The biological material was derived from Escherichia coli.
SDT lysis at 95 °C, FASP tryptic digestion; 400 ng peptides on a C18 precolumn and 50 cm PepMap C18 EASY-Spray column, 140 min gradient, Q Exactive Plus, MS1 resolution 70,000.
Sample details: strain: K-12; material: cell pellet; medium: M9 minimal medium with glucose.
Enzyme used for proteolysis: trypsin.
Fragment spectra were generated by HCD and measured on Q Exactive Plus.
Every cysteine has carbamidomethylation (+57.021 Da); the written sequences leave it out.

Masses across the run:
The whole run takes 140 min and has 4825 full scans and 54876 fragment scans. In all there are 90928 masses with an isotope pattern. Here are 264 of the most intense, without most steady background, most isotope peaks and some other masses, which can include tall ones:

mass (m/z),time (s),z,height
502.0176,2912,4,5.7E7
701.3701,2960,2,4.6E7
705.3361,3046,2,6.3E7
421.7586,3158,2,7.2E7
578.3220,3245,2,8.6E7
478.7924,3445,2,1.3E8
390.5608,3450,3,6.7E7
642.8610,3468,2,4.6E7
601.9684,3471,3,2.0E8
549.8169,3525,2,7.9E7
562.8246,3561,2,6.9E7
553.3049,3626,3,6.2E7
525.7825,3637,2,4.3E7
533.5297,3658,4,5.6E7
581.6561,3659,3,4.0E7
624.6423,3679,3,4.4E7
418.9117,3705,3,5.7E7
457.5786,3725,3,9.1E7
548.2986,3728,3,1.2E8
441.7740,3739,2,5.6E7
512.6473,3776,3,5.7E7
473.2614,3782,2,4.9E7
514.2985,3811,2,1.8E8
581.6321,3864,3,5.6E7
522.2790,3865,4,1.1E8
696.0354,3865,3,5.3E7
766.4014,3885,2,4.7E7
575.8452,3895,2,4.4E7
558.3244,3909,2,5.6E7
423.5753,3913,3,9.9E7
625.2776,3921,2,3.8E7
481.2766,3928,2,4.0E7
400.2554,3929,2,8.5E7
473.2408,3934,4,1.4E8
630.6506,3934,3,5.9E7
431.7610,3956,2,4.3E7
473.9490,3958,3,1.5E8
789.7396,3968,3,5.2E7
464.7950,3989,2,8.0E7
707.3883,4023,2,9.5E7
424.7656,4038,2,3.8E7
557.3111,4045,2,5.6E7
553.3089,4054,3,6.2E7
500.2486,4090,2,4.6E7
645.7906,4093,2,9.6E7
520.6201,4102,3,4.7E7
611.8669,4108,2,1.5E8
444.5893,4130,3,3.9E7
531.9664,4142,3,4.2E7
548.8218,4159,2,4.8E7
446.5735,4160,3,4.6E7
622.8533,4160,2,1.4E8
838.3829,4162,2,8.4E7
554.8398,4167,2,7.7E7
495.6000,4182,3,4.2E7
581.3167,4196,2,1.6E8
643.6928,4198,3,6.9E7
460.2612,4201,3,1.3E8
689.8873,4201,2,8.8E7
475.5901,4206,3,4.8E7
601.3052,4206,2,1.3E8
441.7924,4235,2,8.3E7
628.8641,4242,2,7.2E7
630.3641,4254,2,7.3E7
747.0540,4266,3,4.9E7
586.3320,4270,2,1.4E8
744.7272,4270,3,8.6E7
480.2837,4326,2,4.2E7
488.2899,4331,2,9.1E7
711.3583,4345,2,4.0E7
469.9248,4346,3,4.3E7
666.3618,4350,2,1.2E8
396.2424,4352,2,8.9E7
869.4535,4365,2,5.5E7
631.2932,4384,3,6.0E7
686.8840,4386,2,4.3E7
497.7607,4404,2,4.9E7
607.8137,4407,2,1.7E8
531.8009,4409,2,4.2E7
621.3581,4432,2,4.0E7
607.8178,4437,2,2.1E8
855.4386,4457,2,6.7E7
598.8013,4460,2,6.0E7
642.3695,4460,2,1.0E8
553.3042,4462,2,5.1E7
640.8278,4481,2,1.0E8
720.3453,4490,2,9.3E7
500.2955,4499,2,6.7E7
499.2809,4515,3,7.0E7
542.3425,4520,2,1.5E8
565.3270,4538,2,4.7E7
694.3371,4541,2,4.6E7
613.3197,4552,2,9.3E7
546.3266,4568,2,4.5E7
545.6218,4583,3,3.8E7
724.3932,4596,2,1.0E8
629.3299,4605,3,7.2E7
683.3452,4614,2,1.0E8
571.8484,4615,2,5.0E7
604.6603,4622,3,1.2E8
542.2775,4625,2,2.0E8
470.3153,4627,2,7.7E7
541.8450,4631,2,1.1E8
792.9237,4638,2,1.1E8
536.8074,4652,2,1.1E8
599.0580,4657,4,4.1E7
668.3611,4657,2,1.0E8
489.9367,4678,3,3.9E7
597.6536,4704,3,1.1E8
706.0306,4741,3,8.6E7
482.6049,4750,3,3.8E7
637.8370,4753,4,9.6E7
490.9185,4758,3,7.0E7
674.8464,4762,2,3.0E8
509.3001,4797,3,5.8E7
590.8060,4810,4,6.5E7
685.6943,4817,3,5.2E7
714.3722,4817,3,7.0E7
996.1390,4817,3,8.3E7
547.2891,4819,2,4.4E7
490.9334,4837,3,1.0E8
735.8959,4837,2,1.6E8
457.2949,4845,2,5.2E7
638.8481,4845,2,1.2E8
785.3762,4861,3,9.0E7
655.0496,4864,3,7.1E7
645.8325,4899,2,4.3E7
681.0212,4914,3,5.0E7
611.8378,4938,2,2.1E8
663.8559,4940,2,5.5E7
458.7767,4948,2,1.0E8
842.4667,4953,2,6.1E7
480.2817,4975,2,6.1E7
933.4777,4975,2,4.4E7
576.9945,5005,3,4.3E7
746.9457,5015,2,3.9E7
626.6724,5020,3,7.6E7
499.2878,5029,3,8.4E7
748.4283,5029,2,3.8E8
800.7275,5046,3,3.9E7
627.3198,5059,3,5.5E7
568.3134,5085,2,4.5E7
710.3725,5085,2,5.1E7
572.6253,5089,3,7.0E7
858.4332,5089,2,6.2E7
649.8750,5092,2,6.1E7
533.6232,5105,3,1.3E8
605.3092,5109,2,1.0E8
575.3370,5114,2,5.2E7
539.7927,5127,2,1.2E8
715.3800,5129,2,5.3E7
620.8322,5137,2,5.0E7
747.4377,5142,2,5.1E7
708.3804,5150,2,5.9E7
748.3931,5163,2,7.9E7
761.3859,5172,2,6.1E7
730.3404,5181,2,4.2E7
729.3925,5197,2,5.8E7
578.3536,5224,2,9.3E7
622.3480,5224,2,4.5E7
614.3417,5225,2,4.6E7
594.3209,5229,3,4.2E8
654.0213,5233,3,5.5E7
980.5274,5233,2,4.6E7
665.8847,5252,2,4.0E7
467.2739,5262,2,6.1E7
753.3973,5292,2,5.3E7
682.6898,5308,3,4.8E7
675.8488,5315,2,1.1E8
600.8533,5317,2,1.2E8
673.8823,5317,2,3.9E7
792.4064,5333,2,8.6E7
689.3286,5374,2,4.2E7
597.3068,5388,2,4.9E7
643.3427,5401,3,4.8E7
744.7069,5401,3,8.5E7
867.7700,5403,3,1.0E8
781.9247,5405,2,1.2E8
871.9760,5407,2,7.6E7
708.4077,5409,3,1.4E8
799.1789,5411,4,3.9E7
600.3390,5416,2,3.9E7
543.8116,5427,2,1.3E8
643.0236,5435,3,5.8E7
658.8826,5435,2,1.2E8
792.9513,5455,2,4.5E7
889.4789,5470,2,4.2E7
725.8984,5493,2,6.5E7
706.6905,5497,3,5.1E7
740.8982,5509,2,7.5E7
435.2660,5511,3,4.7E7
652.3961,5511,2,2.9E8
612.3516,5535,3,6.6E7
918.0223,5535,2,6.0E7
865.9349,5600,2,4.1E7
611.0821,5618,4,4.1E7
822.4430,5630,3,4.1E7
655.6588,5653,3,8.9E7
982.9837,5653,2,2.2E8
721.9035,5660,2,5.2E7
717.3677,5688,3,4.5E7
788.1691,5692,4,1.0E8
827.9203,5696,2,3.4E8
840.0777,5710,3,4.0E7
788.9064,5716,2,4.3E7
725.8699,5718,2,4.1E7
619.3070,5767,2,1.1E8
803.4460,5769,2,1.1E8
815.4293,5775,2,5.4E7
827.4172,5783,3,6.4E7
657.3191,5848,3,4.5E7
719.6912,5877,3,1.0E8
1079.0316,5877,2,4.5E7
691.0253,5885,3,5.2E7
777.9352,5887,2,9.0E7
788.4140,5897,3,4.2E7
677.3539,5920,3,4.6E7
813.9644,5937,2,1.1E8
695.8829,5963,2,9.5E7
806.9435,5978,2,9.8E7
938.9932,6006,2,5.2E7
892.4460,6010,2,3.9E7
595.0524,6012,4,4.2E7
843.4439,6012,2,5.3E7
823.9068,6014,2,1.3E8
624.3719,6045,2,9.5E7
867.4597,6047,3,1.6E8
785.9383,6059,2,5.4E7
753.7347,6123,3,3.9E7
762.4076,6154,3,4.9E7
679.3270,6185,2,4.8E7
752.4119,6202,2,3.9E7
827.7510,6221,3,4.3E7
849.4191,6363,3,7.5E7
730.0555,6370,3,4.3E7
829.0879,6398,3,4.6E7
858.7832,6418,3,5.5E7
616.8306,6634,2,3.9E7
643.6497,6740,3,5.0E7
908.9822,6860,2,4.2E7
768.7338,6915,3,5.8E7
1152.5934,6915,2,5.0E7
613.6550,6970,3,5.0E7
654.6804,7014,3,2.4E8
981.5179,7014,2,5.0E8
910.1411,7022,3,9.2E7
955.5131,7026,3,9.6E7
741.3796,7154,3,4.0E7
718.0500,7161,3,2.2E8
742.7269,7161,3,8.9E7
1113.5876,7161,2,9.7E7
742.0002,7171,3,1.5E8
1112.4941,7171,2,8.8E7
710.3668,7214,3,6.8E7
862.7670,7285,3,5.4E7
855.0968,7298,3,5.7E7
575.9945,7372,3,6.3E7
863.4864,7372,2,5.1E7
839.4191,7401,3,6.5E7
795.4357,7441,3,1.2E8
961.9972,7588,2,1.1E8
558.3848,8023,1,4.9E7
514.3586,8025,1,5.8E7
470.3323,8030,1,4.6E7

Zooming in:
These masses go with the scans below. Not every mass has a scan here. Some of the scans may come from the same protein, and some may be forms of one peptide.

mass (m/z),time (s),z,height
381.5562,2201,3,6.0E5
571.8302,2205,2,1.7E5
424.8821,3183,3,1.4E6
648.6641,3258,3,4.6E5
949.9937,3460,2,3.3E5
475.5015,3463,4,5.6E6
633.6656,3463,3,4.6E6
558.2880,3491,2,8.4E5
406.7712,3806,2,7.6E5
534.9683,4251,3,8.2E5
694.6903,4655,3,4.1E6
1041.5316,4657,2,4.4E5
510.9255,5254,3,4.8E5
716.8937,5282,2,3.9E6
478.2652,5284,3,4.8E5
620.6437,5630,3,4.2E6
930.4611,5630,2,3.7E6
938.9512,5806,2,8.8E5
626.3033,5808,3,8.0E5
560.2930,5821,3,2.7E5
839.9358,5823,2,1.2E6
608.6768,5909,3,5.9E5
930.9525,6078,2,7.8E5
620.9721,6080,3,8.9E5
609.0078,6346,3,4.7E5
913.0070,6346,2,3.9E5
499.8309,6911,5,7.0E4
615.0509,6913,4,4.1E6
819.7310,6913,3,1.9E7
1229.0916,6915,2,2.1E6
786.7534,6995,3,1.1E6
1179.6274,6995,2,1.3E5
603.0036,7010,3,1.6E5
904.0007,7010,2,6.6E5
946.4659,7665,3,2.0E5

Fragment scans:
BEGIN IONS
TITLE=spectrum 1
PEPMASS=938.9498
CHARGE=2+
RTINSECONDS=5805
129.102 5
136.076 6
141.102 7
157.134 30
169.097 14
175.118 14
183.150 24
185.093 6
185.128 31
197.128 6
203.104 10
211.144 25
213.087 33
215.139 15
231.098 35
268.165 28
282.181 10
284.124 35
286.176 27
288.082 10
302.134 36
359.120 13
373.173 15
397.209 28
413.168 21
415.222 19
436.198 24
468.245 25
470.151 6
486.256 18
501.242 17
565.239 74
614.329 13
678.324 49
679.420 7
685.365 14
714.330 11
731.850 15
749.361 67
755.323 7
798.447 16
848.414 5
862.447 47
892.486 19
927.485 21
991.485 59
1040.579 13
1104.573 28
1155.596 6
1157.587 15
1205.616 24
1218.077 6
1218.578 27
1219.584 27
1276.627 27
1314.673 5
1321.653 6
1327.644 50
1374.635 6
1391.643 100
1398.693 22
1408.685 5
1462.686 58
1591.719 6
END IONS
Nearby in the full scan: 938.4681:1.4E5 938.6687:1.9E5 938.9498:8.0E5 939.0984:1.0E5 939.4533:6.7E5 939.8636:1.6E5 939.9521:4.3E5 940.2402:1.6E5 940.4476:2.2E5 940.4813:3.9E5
Call: ALTEAN(+0.98)GDIELAIENM(+15.99)R
ID confidence: firm
Source protein: Elongation factor Ts (tsf, P0A6P3)
Peak annotations: 157.134 a2 | 175.118 y1 | 185.128 b2 | 197.128 int LT-H2O | 203.104 int TE-CO | 213.087 int TE-H2O | 215.139 int LT | 231.098 int TE | 268.165 b3-H2O | 284.124 int TEA-H2O | 286.176 b3 | 288.082 int N(+0.98)GD | 302.134 int TEA | 359.120 int AN(+0.98)GD | 397.209 b4-H2O | 415.222 b4 | 436.198 y3 | 468.245 b5-H2O | 486.256 b5 | 501.242 y4-CH4SO | 565.239 y4 | 614.329 y5-CH4SO | 678.324 y5 | 685.365 y6-CH4SO | 731.850 y13++ | 749.361 y6 | 755.323 b8-H2O | 798.447 y7-CH4SO | 862.447 y7 | 927.485 y8-CH4SO | 991.485 y8 | 1040.579 y9-CH4SO | 1104.573 y9 | 1155.596 y10-CH4SO | 1219.584 y10 | 1276.627 y11 | 1327.644 y12-CH4SO | 1374.635 y12-NH3 | 1391.643 y12 | 1398.693 y13-CH4SO | 1462.686 y13 | 1591.719 y14

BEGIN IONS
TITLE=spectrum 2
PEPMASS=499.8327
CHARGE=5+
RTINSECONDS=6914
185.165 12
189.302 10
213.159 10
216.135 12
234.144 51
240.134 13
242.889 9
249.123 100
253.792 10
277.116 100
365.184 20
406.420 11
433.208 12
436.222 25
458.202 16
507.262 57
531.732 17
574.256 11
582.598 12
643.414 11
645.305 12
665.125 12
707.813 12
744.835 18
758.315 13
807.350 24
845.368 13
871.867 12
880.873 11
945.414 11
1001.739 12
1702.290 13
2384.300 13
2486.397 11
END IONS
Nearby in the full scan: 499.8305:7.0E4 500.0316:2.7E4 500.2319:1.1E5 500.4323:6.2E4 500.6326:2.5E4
Call: none found

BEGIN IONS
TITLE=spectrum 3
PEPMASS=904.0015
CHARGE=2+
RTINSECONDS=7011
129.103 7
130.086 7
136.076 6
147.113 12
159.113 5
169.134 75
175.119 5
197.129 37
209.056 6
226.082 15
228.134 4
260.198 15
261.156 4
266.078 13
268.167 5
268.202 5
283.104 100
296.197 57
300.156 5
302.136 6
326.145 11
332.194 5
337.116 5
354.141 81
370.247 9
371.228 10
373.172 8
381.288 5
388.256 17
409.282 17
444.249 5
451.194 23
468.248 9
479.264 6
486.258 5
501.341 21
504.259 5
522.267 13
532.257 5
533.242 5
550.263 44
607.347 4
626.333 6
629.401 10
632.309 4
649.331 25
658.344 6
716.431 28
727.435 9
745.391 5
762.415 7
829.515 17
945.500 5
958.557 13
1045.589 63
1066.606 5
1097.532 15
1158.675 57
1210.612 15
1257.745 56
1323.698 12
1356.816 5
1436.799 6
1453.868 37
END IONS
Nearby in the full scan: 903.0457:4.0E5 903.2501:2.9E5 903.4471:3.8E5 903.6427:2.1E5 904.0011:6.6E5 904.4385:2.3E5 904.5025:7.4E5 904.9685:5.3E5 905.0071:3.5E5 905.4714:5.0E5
Call: (-17.03)-QNGAPVVLSELSQIQLK
ID confidence: firm
Source protein: Protein TraG (traG, P33790)
Peak annotations: 129.103 y1-H2O | 130.086 y1-NH3 | 147.113 y1 | 169.134 int PV-CO | 197.129 int PV | 209.056 b2-NH3 | 226.082 b2 | 260.198 y2 | 266.078 b3-NH3 | 268.167 int APV | 283.104 b3 | 296.197 int PVV | 326.145 a4 | 337.116 b4-NH3 | 354.141 b4 | 370.247 y3-H2O | 371.228 y3-NH3 | 388.256 y3 | 409.282 int PVVL | 451.194 b5 | 501.341 y4 | 522.267 a6 | 532.257 b6-H2O | 533.242 b6-NH3 | 550.263 b6 | 629.401 y5 | 632.309 b7-NH3 | 649.331 b7 | 716.431 y6 | 727.435 y13++ | 745.391 b8-NH3 | 762.415 b8 | 829.515 y7 | 958.557 y8 | 1045.589 y9 | 1158.675 y10 | 1257.745 y11 | 1356.816 y12 | 1453.868 y13
Likely interfering peptide: SVDALLIDDIQFFANK (2+, m/z 904.97): 261.156 y2 | 302.136 b3 | 332.194 y3 | 373.172 b4 | 479.264 y4 | 486.258 b5 | 626.333 y5 | 1097.532 y9 | 1210.612 y10 | 1323.698 y11

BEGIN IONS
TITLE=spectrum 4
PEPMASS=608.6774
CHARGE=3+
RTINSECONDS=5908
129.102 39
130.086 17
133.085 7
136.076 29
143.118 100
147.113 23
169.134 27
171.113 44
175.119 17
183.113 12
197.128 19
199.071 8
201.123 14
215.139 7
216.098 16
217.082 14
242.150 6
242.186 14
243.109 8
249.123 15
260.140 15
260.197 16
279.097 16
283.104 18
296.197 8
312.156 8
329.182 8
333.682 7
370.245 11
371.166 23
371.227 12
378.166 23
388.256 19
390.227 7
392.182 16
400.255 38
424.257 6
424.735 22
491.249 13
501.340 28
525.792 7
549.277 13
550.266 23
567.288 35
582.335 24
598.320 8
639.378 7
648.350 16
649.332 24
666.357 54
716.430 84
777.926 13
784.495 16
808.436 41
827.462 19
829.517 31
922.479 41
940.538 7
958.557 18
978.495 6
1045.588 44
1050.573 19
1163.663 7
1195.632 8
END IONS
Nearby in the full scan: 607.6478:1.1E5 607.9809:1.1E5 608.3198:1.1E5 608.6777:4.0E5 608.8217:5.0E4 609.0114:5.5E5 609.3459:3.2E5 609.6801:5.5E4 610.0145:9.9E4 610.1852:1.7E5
Compared with scan 3, the neutral mass is about 17.02 Da heavier. Shared peaks include scan 3's y1, y2, y3, y4, y6, y7, y8 and y9. Shifted by that mass: scan 3's b2 to 243.109, b4 to 371.166, b6 to 567.288, b7 to 666.357.
Call: QNGAPVVLSELSQIQLK
ID confidence: firm
Source protein: Protein TraG (traG, P33790)
Peak annotations: 129.102 y1-H2O | 130.086 y1-NH3 | 147.113 y1 | 169.134 int PV-CO | 183.113 int LS-H2O | 197.128 int PV | 199.071 int SE-H2O | 201.123 int LS | 216.098 int SQ | 217.082 int SE | 242.150 int QI | 242.186 y2-H2O | 243.109 b2 | 260.197 y2 | 283.104 b3-NH3 | 296.197 int PVV | 329.182 int LSQ | 370.245 y3-H2O | 371.166 b4 | 371.227 y3-NH3 | 388.256 y3 | 501.340 y4 | 549.277 b6-H2O | 550.266 b6-NH3 | 567.288 b6 | 648.350 b7-H2O | 649.332 b7-NH3 | 666.357 b7 | 716.430 y6 | 829.517 y7 | 940.538 y8-H2O | 958.557 y8 | 978.495 b10-NH3 | 1045.588 y9 | 1195.632 b12

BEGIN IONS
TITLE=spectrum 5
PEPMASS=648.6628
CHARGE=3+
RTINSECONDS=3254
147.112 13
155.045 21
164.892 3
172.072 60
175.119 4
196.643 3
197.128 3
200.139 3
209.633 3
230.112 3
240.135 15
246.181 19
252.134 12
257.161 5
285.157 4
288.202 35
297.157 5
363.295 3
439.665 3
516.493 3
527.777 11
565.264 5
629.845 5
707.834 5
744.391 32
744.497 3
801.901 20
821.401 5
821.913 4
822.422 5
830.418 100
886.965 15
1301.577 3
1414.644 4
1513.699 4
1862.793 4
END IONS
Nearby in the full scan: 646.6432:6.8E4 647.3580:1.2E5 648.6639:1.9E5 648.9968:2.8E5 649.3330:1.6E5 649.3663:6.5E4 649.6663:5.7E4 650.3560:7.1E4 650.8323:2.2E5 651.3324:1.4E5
Call: GNIGDTQNSIRGEENIVK
ID confidence: good
Source protein: Protein TraG (traG, P33790)
Peak annotations: 147.112 y1 | 155.045 b2-NH3 | 172.072 b2 | 230.112 int TQ | 246.181 y2 | 257.161 a3 | 285.157 b3 | 629.845 y11++ | 744.391 y13++ | 801.901 y14++ | 821.401 y15-H2O++ | 821.913 y15-NH3++ | 822.422 y15-NH3++ 13C | 830.418 y15++ | 886.965 y16++

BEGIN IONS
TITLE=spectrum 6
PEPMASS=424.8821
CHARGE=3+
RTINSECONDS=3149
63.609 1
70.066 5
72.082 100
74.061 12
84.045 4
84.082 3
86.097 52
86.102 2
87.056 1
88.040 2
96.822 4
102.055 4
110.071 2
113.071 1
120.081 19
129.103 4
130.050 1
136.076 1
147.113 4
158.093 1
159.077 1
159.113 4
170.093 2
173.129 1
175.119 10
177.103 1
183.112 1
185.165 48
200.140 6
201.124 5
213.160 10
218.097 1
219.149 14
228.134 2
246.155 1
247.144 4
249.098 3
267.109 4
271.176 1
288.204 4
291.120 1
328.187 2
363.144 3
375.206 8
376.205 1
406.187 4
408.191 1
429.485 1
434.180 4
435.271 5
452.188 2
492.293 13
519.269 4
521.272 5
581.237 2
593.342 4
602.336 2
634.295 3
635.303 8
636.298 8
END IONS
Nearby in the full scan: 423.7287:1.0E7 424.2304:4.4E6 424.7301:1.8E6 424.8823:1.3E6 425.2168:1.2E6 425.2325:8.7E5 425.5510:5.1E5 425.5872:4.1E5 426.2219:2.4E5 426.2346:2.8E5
Call: EHNAEVTGFIR
ID confidence: firm
Source protein: Elongation factor Ts (tsf, P0A6P3)
Peak annotations: 72.082 imm. V | 74.061 imm. T | 84.045 imm. E-H2O | 86.097 imm. L/I | 87.056 imm. N | 102.055 a1 | 110.071 imm. H | 120.081 imm. F | 158.093 y1-NH3 | 159.077 int TG | 173.129 int VT-CO | 175.119 y1 | 183.112 int VT-H2O | 201.124 int VT | 249.098 b2-H2O | 267.109 b2 | 271.176 y2-NH3 | 288.204 y2 | 291.120 b5++ | 363.144 b3-H2O | 434.180 b4-H2O | 435.271 y3 | 452.188 b4 | 492.293 y4 | 581.237 b5 | 593.342 y5
Likely interfering peptide: VLDICAR (2+, m/z 423.73): 213.160 b2 | 246.155 y2 | 328.187 b3 | 406.187 y3 | 519.269 y4 | 634.295 y5

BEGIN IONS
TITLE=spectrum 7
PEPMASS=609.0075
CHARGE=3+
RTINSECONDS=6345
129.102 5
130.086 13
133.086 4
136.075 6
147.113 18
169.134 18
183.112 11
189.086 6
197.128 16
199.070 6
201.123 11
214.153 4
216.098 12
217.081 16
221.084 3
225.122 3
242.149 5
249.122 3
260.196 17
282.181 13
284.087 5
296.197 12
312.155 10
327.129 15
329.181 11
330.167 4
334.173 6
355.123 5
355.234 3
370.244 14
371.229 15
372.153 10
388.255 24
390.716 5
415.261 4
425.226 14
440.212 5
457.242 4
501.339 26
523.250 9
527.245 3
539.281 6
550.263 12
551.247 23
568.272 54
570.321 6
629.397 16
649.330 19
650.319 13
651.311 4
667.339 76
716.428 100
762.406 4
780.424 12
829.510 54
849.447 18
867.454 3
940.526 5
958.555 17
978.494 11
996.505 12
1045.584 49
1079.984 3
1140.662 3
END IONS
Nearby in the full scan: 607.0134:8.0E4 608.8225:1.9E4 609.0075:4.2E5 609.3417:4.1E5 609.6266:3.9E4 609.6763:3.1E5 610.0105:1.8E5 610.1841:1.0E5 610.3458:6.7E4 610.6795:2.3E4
Compared with scan 4, the neutral mass is about 0.99 Da heavier. Recurring here: scan 4's y1, y2, y3, y4, y6, y7, y8 and y9. Moved by the same mass: that scan's b4 to 372.153, b6 to 568.272, b7 to 667.339.
Call: QN(+0.98)GAPVVLSELSQIQLK
ID confidence: firm
Source protein: Protein TraG (traG, P33790)
Peak annotations: 129.102 y1-H2O | 130.086 y1-NH3 | 147.113 y1 | 169.134 int PV-CO | 183.112 int LS-H2O | 189.086 int SE-CO | 197.128 int PV | 199.070 int SE-H2O | 201.123 int LS | 214.153 int QI-CO | 216.098 a2 | 217.081 int SE | 242.149 int QI | 260.196 y2 | 284.087 b3-NH3 | 296.197 int PVV | 312.155 int LSE-H2O | 329.181 int LSQ | 330.167 int LSE | 355.123 b4-NH3 | 355.234 int IQL | 370.244 y3-H2O | 371.229 y3-NH3 | 372.153 b4 | 388.255 y3 | 415.261 y7++ | 457.242 int SQIQ | 501.339 y4 | 550.263 b6-H2O | 551.247 b6-NH3 | 568.272 b6 | 629.397 y5 | 649.330 b7-H2O | 650.319 b7-NH3 | 667.339 b7 | 716.428 y6 | 762.406 b8-H2O | 780.424 b8 | 829.510 y7 | 849.447 b9-H2O | 867.454 b9 | 958.555 y8 | 978.494 b10-H2O | 996.505 b10 | 1045.584 y9 | 1140.662 y10-H2O

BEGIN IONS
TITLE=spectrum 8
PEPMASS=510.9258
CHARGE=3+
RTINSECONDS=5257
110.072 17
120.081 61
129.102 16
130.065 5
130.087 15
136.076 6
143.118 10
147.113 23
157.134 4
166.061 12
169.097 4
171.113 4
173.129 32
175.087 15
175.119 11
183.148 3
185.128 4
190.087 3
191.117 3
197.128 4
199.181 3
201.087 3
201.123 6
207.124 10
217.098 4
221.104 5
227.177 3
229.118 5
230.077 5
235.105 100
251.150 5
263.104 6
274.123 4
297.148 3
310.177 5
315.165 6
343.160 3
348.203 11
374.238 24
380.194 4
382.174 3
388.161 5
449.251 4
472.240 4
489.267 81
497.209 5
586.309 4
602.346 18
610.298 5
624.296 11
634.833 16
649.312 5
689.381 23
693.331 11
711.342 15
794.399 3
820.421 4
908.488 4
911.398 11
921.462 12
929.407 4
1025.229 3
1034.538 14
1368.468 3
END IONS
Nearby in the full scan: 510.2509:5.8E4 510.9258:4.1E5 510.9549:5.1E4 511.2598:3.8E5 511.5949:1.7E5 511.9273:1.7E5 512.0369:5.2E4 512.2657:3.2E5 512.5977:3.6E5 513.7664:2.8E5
Call: DFPHLTMSIN(+0.98)GGIK
ID confidence: firm
Source protein: tRNA-dihydrouridine(20/20a) synthase (dusA, Q8X5V6)
Peak annotations: 110.072 imm. H | 120.081 imm. F | 129.102 y1-H2O | 130.087 y1-NH3 | 143.118 int GI-CO | 147.113 y1 | 171.113 int GI | 173.129 int SI-CO | 201.123 int SI | 229.118 int IN(+0.98) | 230.077 int N(+0.98)GG | 235.105 a2 | 251.150 int HL | 263.104 b2 | 343.160 int IN(+0.98)GG | 348.203 int PHL | 374.238 y4 | 449.251 int PHLT | 472.240 y5-NH3 | 489.267 y5 | 497.209 b4 | 586.309 y11++ | 602.346 y6 | 610.298 b5 | 634.833 y12++ | 689.381 y7 | 693.331 b6-H2O | 711.342 b6 | 820.421 y8 | 911.398 b8-H2O | 921.462 y9 | 929.407 b8 | 1034.538 y10

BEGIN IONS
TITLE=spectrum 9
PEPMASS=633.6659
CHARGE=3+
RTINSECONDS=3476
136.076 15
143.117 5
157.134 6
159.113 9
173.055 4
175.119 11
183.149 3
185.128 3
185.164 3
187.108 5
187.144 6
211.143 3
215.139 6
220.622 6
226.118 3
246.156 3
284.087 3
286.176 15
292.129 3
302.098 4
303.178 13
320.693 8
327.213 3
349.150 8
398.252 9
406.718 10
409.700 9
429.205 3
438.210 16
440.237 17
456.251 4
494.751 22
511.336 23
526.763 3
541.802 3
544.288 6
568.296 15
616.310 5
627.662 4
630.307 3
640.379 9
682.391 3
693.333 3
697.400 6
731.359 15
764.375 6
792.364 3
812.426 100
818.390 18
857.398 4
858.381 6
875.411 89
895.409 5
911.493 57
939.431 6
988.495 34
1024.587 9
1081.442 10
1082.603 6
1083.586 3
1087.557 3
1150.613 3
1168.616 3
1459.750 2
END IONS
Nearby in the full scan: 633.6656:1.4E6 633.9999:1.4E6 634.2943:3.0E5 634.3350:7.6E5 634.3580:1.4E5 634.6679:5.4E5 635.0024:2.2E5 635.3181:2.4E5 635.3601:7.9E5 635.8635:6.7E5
Call: RVAALEGDVLGSYQHGAR
ID confidence: firm
Source protein: Elongation factor Ts (tsf, P0A6P3)
Peak annotations: 136.076 imm. Y | 157.134 int AL-CO | 173.055 int GD | 175.119 y1 | 185.128 int AL | 220.622 y4++ | 246.156 y2 | 284.087 int EGD-H2O | 292.129 int YQ | 302.098 int EGD | 303.178 y3 | 320.693 b6++ | 327.213 b3 | 398.252 b4 | 406.718 b8++ | 409.700 y7++ | 429.205 y8-H2O++ | 438.210 y8++ | 440.237 y4 | 456.251 b9++ | 494.751 y9++ | 511.336 b5 | 544.288 y10++ | 568.296 y5 | 627.662 precursor-H2O+++ | 630.307 y12++ | 640.379 b6 | 697.400 b7 | 731.359 y6 | 812.426 b8 | 818.390 y7 | 857.398 y8-H2O | 858.381 y8-NH3 | 875.411 y8 | 911.493 b9 | 988.495 y9 | 1024.587 b10 | 1087.557 y10 | 1150.613 b12-H2O | 1459.750 b14

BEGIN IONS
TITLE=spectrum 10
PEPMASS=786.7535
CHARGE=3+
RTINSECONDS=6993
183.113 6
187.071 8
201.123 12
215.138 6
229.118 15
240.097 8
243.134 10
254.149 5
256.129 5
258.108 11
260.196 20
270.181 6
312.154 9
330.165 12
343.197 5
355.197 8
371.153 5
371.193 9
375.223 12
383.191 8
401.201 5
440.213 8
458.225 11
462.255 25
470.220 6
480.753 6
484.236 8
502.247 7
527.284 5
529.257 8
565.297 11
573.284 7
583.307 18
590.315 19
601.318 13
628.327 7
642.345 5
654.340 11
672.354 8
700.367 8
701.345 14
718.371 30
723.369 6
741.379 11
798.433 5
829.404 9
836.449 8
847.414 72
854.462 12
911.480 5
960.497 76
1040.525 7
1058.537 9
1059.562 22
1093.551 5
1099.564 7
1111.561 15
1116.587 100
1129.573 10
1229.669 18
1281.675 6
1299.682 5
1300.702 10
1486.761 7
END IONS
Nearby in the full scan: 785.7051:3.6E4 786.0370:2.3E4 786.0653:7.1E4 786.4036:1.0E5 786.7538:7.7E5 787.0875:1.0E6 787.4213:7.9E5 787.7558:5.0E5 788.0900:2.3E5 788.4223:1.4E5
Call: LDTATVASLGEAIGVLEQQSDLK
ID confidence: firm
Source protein: Fatty acid oxidation complex subunit alpha (fadB, Q8X8I2)
Peak annotations: 187.071 int GE | 201.123 a2 | 215.138 int LE-CO | 229.118 b2 | 240.097 int EQ-H2O | 243.134 int LE | 258.108 int EQ | 260.196 y2 | 270.181 int IGV | 312.154 b3-H2O | 330.165 b3 | 343.197 int ATVA | 371.193 int LEQ | 375.223 y3 | 383.191 b4-H2O | 401.201 b4 | 462.255 y4 | 480.753 y8++ | 484.236 b5-H2O | 502.247 b5 | 573.284 y5-NH3 | 583.307 b6-H2O | 590.315 y5 | 601.318 b6 | 642.345 y12-NH3++ | 654.340 b7-H2O | 672.354 b7 | 700.367 y6-H2O | 701.345 y6-NH3 | 718.371 y6 | 741.379 b8-H2O | 829.404 y7-H2O | 847.414 y7 | 854.462 b9-H2O | 911.480 b10-H2O | 960.497 y8 | 1040.525 b11-H2O | 1058.537 b11 | 1059.562 y9 | 1099.564 y10-NH3 | 1111.561 b12-H2O | 1116.587 y10 | 1129.573 b12 | 1229.669 y11 | 1281.675 b14-H2O | 1299.682 b14 | 1300.702 y12 | 1486.761 y14

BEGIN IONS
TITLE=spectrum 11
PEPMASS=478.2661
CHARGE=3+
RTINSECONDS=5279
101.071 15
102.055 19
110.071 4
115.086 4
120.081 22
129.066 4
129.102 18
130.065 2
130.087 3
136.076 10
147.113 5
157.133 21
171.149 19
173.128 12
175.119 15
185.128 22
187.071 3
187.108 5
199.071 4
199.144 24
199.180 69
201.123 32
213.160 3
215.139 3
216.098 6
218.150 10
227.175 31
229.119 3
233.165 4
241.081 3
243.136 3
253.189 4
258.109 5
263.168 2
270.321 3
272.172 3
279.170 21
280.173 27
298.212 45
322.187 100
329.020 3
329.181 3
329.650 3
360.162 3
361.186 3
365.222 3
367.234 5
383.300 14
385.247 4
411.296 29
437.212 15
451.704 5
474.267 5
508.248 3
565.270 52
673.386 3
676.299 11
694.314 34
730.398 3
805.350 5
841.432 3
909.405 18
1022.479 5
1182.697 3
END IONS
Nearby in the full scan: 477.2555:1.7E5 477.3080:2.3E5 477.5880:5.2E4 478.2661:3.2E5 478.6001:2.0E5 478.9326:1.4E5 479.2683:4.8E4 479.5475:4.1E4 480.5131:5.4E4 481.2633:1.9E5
Call: LIALLSQEGADFR
ID confidence: firm
Source protein: Multifunctional Ser/Thr-tRNA deacylase ProXp-y (proXp-y, P64484)
Peak annotations: 101.071 imm. Q | 102.055 imm. E | 120.081 imm. F | 129.066 int GA | 157.133 int IA-CO | 173.128 int LS-CO | 175.119 y1 | 185.128 int IA | 187.071 int EG | 199.180 a2 | 201.123 int LS | 216.098 int SQ | 227.175 b2 | 258.109 int QE | 298.212 b3 | 322.187 y2 | 329.181 int LSQ | 383.300 a4 | 385.247 int ALLS | 411.296 b4 | 437.212 y3 | 508.248 y4 | 565.270 y5 | 676.299 y6-H2O | 694.314 y6 | 805.350 y7-NH3 | 909.405 y8 | 1022.479 y9

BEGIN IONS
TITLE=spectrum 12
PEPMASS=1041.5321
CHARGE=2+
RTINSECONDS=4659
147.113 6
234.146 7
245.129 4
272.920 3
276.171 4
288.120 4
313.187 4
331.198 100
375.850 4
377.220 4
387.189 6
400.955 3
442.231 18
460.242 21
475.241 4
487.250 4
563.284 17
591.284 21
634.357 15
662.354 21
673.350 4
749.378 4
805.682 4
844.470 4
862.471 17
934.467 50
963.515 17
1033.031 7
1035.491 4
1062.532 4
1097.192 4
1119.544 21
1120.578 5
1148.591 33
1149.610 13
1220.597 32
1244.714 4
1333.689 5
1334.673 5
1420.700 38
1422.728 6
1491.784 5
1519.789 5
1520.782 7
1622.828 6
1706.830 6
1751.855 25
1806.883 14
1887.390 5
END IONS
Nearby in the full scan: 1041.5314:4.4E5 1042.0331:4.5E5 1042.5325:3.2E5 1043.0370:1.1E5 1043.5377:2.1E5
Call: KFTGEVSLTGQPFVMEPSK
ID confidence: firm
Source protein: Elongation factor Ts (tsf, P0A6P3)
Peak annotations: 147.113 y1 | 234.146 y2 | 245.129 int PF | 276.171 b2 | 288.120 int TGE | 313.187 y3-H2O | 331.198 y3 | 377.220 b3 | 387.189 int TGEV | 442.231 y4-H2O | 460.242 y4 | 475.241 int PFVM | 563.284 b5 | 591.284 y5 | 634.357 a6 | 662.354 b6 | 749.378 b7 | 844.470 b8-H2O | 862.471 b8 | 934.467 y8 | 963.515 b9 | 1033.031 precursor-NH3++ | 1062.532 y9 | 1119.544 y10 | 1148.591 b11 | 1220.597 y11 | 1333.689 y12 | 1420.700 y13 | 1491.784 b14 | 1519.789 y14 | 1520.782 y14 13C | 1622.828 b15 | 1751.855 b16 | 1806.883 y17

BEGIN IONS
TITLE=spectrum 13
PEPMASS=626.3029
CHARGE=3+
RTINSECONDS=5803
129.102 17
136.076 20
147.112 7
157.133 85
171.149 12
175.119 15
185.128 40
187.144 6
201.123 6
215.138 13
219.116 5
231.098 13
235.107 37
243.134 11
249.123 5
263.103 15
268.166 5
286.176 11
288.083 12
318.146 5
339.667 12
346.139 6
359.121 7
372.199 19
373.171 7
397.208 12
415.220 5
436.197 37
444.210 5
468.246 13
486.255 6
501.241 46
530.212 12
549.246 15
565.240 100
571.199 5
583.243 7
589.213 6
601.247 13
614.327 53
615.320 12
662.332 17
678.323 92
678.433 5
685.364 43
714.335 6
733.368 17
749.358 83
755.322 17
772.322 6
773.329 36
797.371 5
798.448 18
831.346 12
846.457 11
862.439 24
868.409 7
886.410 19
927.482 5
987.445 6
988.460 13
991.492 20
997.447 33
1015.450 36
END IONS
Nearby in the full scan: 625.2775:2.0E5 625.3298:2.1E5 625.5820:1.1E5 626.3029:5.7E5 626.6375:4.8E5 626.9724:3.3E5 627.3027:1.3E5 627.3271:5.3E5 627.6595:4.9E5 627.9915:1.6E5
The same neutral mass as scan 1, in a different charge state and at about the same time. Recurring here: that scan's b5, y1, y3, y4, y5, y6, y7 and y8.
Call: ALTEAN(+0.98)GDIELAIENM(+15.99)R
ID confidence: good
Source protein: Elongation factor Ts (tsf, P0A6P3)
Peak annotations: 157.133 a2 | 175.119 y1 | 185.128 b2 | 187.144 int LT-CO | 215.138 int LT | 231.098 int TE | 243.134 int IE | 268.166 b3-H2O | 286.176 b3 | 288.083 int N(+0.98)GD | 339.667 y5++ | 359.121 int AN(+0.98)GD | 372.199 y3-CH4SO | 397.208 b4-H2O | 415.220 b4 | 436.197 y3 | 468.246 b5-H2O | 486.255 b5 | 501.241 y4-CH4SO | 565.240 y4 | 614.327 y5-CH4SO | 678.323 y5 | 685.364 y6-CH4SO | 749.358 y6 | 755.322 b8-H2O | 773.329 b8 | 798.448 y7-CH4SO | 862.439 y7 | 868.409 b9-H2O | 886.410 b9 | 991.492 y8 | 997.447 b10-H2O | 1015.450 b10

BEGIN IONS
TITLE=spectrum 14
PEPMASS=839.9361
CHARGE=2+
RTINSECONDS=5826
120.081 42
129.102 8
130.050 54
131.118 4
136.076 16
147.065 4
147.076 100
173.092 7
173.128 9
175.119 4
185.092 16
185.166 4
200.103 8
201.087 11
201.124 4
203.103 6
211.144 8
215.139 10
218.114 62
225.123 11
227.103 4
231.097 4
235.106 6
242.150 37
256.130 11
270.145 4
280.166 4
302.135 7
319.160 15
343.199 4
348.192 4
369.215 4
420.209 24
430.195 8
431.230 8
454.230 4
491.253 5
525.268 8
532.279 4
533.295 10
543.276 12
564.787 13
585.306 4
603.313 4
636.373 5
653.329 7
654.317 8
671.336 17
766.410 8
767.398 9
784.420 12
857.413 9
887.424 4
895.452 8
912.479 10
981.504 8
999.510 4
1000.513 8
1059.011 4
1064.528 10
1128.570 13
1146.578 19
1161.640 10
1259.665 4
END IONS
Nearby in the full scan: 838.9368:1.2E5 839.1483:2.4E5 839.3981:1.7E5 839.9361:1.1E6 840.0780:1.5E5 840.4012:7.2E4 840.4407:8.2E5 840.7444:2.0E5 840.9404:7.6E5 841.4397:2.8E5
Call: LQTEAQLQSFITTAQ
ID confidence: firm
Source protein: Endolytic peptidoglycan transglycosylase RlpA (rlpA, P10100)
Peak annotations: 120.081 imm. F | 130.050 y1-NH3 | 147.076 y1 | 173.092 int TA | 185.092 int TT-H2O | 200.103 y2-H2O | 201.087 y2-NH3 | 203.103 int TT | 215.139 int IT | 218.114 y2 | 225.123 b2-NH3 | 231.097 int TE | 235.106 int SF | 242.150 b2 | 302.135 y3-NH3 | 319.160 y3 | 343.199 b3 | 348.192 int SFI | 420.209 y4 | 430.195 int QTEA | 454.230 b4-H2O | 525.268 b5-H2O | 533.295 y5 | 543.276 b5 | 653.329 b6-H2O | 671.336 b6 | 766.410 b7-H2O | 767.398 y7 | 784.420 b7 | 895.452 y8 | 912.479 b8 | 981.504 b9-H2O | 999.510 b9 | 1128.570 b10-H2O | 1146.578 b10 | 1259.665 b11

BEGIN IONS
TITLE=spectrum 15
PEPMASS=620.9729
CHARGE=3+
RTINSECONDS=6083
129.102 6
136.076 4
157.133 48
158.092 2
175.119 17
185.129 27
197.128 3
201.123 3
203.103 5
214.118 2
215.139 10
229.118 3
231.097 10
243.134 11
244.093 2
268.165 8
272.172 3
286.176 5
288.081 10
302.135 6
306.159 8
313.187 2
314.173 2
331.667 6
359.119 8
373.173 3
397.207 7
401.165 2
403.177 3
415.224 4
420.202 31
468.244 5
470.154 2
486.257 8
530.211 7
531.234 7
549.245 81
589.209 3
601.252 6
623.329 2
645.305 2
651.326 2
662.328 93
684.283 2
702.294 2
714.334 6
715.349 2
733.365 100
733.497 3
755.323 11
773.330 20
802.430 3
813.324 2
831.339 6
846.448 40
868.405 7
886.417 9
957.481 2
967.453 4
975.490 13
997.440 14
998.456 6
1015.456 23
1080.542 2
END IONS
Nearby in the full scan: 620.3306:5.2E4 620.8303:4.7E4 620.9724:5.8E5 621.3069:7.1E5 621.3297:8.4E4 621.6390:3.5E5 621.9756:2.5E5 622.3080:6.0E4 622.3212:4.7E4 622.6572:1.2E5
Against scan 1, the neutral mass is about 15.99 Da lighter. Shared peaks include scan 1's b2, b3, b5 and y1. Shifted by that mass: that scan's y3 to 420.202, y4 to 549.245, y5 to 662.328, y6 to 733.365, y7 to 846.448.
Call: ALTEAN(+0.98)GDIELAIENMR
ID confidence: good
Source protein: Elongation factor Ts (tsf, P0A6P3)
Peak annotations: 157.133 a2 | 158.092 y1-NH3 | 175.119 y1 | 185.129 b2 | 197.128 int LT-H2O | 201.123 int DI-CO | 203.103 int TE-CO | 215.139 int LT | 229.118 int DI | 231.097 int TE | 243.134 int IE | 244.093 int EN | 268.165 b3-H2O | 286.176 b3 | 288.081 int N(+0.98)GD | 302.135 int TEA | 306.159 y2 | 314.173 int ELA | 331.667 y5++ | 359.119 int AN(+0.98)GD | 397.207 b4-H2O | 401.165 int N(+0.98)GDI | 403.177 y3-NH3 | 420.202 y3 | 468.244 b5-H2O | 486.257 b5 | 531.234 y4-H2O | 549.245 y4 | 645.305 y5-NH3 | 662.328 y5 | 715.349 y6-H2O | 733.365 y6 | 755.323 b8-H2O | 773.330 b8 | 846.448 y7 | 868.405 b9-H2O | 886.417 b9 | 957.481 y8-H2O | 975.490 y8 | 997.440 b10-H2O | 1015.456 b10

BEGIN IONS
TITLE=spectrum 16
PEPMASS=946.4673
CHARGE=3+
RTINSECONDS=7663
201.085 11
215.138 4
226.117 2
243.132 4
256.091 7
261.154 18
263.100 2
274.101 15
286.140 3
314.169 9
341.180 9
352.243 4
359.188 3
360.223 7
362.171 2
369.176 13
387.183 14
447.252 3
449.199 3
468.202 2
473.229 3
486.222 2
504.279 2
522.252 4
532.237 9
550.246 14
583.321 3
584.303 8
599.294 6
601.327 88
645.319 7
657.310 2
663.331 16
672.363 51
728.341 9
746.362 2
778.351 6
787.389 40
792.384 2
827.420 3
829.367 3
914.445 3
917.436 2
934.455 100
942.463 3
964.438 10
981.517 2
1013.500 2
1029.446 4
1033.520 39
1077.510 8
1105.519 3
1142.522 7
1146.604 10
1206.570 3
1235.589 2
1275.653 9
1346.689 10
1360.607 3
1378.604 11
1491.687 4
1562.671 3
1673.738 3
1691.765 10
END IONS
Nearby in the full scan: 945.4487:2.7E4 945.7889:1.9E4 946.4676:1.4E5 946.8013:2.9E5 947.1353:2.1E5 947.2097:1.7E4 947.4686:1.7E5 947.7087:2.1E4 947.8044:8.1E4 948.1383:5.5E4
Call: GDTLYLDWLEDGIAELVFDAPGSVNK
ID confidence: firm
Source protein: Fatty acid oxidation complex subunit alpha (fadB, Q8X8I2)
Peak annotations: 201.085 int AE | 215.138 int TL | 226.117 int APG | 243.132 int LE | 256.091 b3-H2O | 261.154 y2 | 263.100 int FD | 274.101 b3 | 286.140 int DGI | 314.169 int IAE | 341.180 int PGSV | 359.188 a4 | 360.223 y3 | 362.171 int VFD | 369.176 b4-H2O | 387.183 b4 | 447.252 y4 | 504.279 y5 | 522.252 a5 | 532.237 b5-H2O | 550.246 b5 | 583.321 y6-H2O | 584.303 y6-NH3 | 601.327 y6 | 645.319 b6-H2O | 663.331 b6 | 672.363 y7 | 778.351 b7 | 787.389 y8 | 917.436 y9-NH3 | 934.455 y9 | 964.438 b8 | 1033.520 y10 | 1077.510 b9 | 1146.604 y11 | 1206.570 b10 | 1275.653 y12 | 1346.689 y13 | 1360.607 b12-H2O | 1378.604 b12 | 1491.687 b13 | 1673.738 b15-H2O | 1691.765 b15

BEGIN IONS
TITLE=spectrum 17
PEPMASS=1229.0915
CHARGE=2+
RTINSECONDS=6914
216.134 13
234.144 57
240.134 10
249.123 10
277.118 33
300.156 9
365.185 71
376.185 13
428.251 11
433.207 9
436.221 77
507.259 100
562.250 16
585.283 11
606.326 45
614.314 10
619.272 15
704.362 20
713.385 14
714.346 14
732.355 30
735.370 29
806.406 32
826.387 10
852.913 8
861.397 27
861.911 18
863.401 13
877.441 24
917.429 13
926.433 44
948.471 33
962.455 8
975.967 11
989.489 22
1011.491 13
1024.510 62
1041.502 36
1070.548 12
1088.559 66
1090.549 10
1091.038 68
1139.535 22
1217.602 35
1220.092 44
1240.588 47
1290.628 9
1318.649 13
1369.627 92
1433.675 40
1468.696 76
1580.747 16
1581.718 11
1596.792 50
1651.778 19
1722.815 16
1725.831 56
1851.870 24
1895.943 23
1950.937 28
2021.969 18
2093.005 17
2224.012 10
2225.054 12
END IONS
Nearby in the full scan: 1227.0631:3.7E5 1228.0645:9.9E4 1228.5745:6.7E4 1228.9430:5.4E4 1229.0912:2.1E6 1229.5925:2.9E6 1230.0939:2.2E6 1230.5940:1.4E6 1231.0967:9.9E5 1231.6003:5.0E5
Call: FEVGEGIEKVETDFAAEVAAMSK
ID confidence: firm
Source protein: Elongation factor Ts (tsf, P0A6P3)
Peak annotations: 216.134 y2-H2O | 234.144 y2 | 249.123 a2 | 277.118 b2 | 300.156 int EGI | 365.185 y3 | 376.185 b3 | 428.251 int GIEK | 433.207 b4 | 436.221 y4 | 507.259 y5 | 562.250 b5 | 606.326 y6 | 619.272 b6 | 704.362 a7 | 714.346 b7-H2O | 732.355 b7 | 735.370 y7 | 806.406 y8 | 826.387 b15++ | 852.913 b16-H2O++ | 861.397 b8 | 861.911 b16++ | 877.441 y9 | 917.429 b17-H2O++ | 926.433 b17++ | 948.471 y18++ | 975.967 b18++ | 989.489 b9 | 1011.491 b19++ | 1024.510 y10 | 1041.502 y20++ | 1070.548 b10-H2O | 1088.559 b10 | 1091.038 y21++ | 1139.535 y11 | 1217.602 b11 | 1220.092 precursor-H2O++ | 1240.588 y12 | 1318.649 b12 | 1369.627 y13 | 1433.675 b13 | 1468.696 y14 | 1580.747 b14 | 1596.792 y15 | 1651.778 b15 | 1722.815 b16 | 1725.831 y16 | 1851.870 b17 | 1895.943 y18 | 1950.937 b18 | 2021.969 b19 | 2093.005 b20

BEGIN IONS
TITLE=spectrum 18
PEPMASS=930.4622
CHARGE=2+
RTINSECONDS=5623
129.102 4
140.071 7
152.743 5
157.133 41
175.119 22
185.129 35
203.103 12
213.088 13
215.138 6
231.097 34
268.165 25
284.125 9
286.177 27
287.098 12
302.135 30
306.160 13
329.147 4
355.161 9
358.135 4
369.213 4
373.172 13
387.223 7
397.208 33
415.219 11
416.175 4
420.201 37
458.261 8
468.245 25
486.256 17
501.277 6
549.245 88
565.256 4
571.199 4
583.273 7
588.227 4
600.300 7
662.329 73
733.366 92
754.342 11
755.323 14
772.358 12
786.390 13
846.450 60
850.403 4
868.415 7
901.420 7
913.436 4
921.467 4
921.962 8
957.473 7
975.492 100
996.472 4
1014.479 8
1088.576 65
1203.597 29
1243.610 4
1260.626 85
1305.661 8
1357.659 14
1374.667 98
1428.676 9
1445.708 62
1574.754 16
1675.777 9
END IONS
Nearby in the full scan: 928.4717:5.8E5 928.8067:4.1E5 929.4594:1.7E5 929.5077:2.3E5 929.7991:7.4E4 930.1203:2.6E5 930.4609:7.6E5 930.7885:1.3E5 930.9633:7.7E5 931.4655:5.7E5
Relative to scan 15, this peptide measures about 0.99 Da lighter. The peaks in common include scan 15's y1, y2, y3, y4, y5, y6, y7 and y8. Shifted by that mass: that scan's b10 to 1014.479.
Call: ALTEANGDIELAIENMR
ID confidence: firm
Source protein: Elongation factor Ts (tsf, P0A6P3)
Peak annotations: 157.133 a2 | 175.119 y1 | 185.129 b2 | 203.103 int TE-CO | 213.088 int TE-H2O | 215.138 int LT | 231.097 int TE | 268.165 b3-H2O | 284.125 int TEA-H2O | 286.177 b3 | 287.098 int NGD | 302.135 int TEA | 306.160 y2 | 358.135 int ANGD | 387.223 a4 | 397.208 b4-H2O | 415.219 b4 | 416.175 int TEAN | 420.201 y3 | 458.261 a5 | 468.245 b5-H2O | 486.256 b5 | 549.245 y4 | 583.273 b6-NH3 | 600.300 b6 | 662.329 y5 | 733.366 y6 | 754.342 b8-H2O | 755.323 b8-NH3 | 846.450 y7 | 975.492 y8 | 996.472 b10-H2O | 1014.479 b10 | 1088.576 y9 | 1203.597 y10 | 1243.610 y11-NH3 | 1260.626 y11 | 1374.667 y12 | 1428.676 y13-NH3 | 1445.708 y13 | 1574.754 y14

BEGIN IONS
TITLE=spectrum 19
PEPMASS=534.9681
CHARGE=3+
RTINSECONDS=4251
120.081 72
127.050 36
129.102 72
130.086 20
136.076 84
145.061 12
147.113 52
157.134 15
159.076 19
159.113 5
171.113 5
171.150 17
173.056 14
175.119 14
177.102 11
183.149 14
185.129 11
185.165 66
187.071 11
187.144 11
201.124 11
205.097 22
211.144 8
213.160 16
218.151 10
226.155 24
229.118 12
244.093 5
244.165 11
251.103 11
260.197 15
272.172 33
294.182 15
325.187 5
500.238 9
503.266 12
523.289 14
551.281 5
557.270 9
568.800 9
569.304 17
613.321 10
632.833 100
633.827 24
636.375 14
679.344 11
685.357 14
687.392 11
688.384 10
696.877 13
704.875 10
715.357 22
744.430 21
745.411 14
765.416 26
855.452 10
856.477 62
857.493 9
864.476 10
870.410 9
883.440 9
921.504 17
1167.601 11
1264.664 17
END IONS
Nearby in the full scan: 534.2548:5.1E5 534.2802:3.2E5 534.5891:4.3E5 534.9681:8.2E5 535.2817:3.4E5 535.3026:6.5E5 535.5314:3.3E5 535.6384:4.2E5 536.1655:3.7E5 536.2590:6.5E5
Call: IPKPPSQAVYEVFK
ID confidence: firm
Source protein: Tol-Pal system protein TolA (tolA, P19934)
Peak annotations: 120.081 imm. F | 129.102 y1-H2O | 130.086 y1-NH3 | 136.076 imm. Y | 147.113 y1 | 183.149 a2 | 211.144 b2 | 294.182 y2 | 632.833 y11++ | 685.357 y5 | 696.877 y12++ | 745.411 y13++ | 855.452 y7 | 1167.601 y10 | 1264.664 y11

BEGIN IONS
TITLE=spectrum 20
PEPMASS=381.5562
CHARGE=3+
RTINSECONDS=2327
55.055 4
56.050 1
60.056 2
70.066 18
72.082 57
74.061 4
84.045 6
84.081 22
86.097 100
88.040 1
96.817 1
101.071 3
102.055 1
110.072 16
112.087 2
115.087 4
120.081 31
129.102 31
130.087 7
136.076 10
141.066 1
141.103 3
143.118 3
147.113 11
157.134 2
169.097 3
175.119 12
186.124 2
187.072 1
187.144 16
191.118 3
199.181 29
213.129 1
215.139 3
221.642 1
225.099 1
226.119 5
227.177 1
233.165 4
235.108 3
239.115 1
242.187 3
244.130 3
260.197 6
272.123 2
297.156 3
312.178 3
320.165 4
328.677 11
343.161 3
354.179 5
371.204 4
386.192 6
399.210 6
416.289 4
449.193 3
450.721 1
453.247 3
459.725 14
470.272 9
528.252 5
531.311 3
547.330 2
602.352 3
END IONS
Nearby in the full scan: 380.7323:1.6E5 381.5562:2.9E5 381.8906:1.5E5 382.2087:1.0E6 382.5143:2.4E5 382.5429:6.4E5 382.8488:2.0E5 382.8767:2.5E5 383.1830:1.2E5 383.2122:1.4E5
Call: KAGNVAADGVIK
ID confidence: firm
Source protein: Elongation factor Ts (tsf, P0A6P3)
Peak annotations: 72.082 imm. V | 74.061 y1++ | 84.081 imm. K-NH3 | 86.097 imm. L/I | 88.040 imm. D | 120.081 b3-H2O++ | 129.102 y1-H2O | 130.087 y1-NH3 | 147.113 y1 | 187.072 int AD | 242.187 y2-H2O | 260.197 y2 | 272.123 int DGV | 343.161 int ADGV | 354.179 b4-NH3 | 371.204 b4 | 416.289 y4 | 453.247 b5-NH3 | 470.272 b5 | 531.311 y5 | 602.352 y6

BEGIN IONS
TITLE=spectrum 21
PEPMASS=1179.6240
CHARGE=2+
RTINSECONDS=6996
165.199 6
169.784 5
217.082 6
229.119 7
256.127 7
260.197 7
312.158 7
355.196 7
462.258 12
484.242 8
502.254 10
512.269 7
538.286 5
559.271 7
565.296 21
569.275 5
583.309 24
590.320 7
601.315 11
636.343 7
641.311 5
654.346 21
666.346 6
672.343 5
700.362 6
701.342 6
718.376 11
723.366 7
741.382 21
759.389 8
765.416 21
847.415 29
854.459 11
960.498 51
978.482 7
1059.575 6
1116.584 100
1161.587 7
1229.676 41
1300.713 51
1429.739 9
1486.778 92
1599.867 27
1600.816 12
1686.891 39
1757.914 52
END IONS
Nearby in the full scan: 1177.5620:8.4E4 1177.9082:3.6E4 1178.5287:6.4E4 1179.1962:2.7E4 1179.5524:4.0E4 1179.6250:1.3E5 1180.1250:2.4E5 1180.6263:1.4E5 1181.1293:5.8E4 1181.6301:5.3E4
The same neutral mass as scan 10, in a different charge state and at about the same time. Recurring here: scan 10's y6, y7, y8, y9, y10, y11, y12 and y14.
Call: LDTATVASLGEAIGVLEQQSDLK
ID confidence: firm
Source protein: Fatty acid oxidation complex subunit alpha (fadB, Q8X8I2)
Peak annotations: 217.082 int DT | 229.119 b2 | 260.197 y2 | 312.158 b3-H2O | 462.258 y4 | 484.242 b5-H2O | 502.254 b5 | 583.309 b6-H2O | 590.320 y5 | 601.315 b6 | 654.346 b7-H2O | 672.343 b7 | 700.362 y6-H2O | 701.342 y6-NH3 | 718.376 y6 | 741.382 b8-H2O | 759.389 b8 | 847.415 y7 | 854.459 b9-H2O | 960.498 y8 | 1059.575 y9 | 1116.584 y10 | 1229.676 y11 | 1300.713 y12 | 1429.739 y13 | 1486.778 y14 | 1599.867 y15 | 1686.891 y16 | 1757.914 y17

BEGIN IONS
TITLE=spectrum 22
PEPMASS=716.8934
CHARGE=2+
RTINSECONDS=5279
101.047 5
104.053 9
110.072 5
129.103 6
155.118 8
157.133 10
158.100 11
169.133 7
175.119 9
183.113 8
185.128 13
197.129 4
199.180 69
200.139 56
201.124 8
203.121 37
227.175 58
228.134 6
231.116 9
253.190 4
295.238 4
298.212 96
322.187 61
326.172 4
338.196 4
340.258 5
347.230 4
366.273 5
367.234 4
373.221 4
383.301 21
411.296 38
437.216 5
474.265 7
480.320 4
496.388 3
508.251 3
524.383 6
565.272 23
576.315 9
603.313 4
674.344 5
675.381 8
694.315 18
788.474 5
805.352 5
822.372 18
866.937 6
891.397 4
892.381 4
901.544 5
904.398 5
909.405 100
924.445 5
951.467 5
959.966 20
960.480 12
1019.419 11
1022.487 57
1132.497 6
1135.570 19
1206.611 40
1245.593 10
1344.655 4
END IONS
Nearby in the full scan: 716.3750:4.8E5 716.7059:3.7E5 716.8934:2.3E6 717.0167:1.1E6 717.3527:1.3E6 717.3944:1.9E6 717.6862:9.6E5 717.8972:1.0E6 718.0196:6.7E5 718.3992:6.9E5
The same neutral mass as scan 11, in a different charge state and at about the same time. Shared peaks include that scan's y1, y2, y3, y4, y5, y6, y8 and y9.
Call: LIALLSQEGADFR
ID confidence: firm
Source protein: Multifunctional Ser/Thr-tRNA deacylase ProXp-y (proXp-y, P64484)
Peak annotations: 157.133 int IA-CO | 175.119 y1 | 183.113 int LS-H2O | 185.128 int IA | 199.180 a2 | 201.124 int LS | 227.175 b2 | 298.212 b3 | 322.187 y2 | 383.301 a4 | 411.296 b4 | 437.216 y3 | 496.388 a5 | 508.251 y4 | 524.383 b5 | 565.272 y5 | 694.315 y6 | 805.352 y7-NH3 | 822.372 y7 | 891.397 y8-H2O | 892.381 y8-NH3 | 909.405 y8 | 1022.487 y9 | 1135.570 y10 | 1206.611 y11

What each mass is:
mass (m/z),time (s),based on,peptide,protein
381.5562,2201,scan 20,KAGNVAADGVIK,tsf
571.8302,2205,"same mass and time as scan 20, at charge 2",KAGNVAADGVIK,tsf
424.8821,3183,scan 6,EHNAEVTGFIR,tsf
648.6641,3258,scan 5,GNIGDTQNSIRGEENIVK,traG
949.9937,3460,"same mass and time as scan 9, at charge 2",RVAALEGDVLGSYQHGAR,tsf
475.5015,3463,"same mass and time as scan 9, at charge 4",RVAALEGDVLGSYQHGAR,tsf
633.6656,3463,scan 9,RVAALEGDVLGSYQHGAR,tsf
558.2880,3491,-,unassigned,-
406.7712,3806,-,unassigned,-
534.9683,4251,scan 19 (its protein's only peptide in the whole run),IPKPPSQAVYEVFK,tolA (rests on one peptide)
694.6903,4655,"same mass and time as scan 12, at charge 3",KFTGEVSLTGQPFVMEPSK,tsf
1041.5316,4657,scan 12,KFTGEVSLTGQPFVMEPSK,tsf
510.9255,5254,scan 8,DFPHLTMSIN(+0.98)GGIK,dusA
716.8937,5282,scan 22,LIALLSQEGADFR,proXp-y
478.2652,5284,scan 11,LIALLSQEGADFR,proXp-y
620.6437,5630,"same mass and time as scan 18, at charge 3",ALTEANGDIELAIENMR,tsf
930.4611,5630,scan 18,ALTEANGDIELAIENMR,tsf
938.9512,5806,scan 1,ALTEAN(+0.98)GDIELAIENM(+15.99)R,tsf
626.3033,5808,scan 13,ALTEAN(+0.98)GDIELAIENM(+15.99)R,tsf
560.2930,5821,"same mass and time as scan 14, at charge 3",LQTEAQLQSFITTAQ,rlpA
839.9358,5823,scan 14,LQTEAQLQSFITTAQ,rlpA
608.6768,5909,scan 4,QNGAPVVLSELSQIQLK,traG
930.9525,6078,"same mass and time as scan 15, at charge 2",ALTEAN(+0.98)GDIELAIENMR,tsf
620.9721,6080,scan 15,ALTEAN(+0.98)GDIELAIENMR,tsf
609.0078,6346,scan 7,QN(+0.98)GAPVVLSELSQIQLK,traG
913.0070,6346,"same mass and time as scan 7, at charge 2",QN(+0.98)GAPVVLSELSQIQLK,traG
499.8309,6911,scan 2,unassigned,-
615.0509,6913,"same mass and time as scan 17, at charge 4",FEVGEGIEKVETDFAAEVAAMSK,tsf
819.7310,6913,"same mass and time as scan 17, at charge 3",FEVGEGIEKVETDFAAEVAAMSK,tsf
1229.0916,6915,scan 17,FEVGEGIEKVETDFAAEVAAMSK,tsf
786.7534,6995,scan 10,LDTATVASLGEAIGVLEQQSDLK,fadB
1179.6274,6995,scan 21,LDTATVASLGEAIGVLEQQSDLK,fadB
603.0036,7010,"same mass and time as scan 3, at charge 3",(-17.03)-QNGAPVVLSELSQIQLK,traG
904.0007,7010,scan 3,(-17.03)-QNGAPVVLSELSQIQLK,traG
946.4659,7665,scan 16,GDTLYLDWLEDGIAELVFDAPGSVNK,fadB

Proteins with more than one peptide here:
- Scans 1, 6, 9, 12, 13, 15, 17, 18 and 20: 6 peptides of Elongation factor Ts (tsf, P0A6P3). These scans cover residues 26-42, 52-63, 134-151, 222-240 and 248-281 of its 283 residues.
- Scans 3, 4, 5 and 7: 2 peptides of Protein TraG (traG, P33790). These scans cover residues 387-403 and 870-887 of its 938 residues.
- Scans 10, 16 and 21: 2 peptides of Fatty acid oxidation complex subunit alpha (fadB, Q8X8I2). These scans cover residues 5-53 of its 729 residues.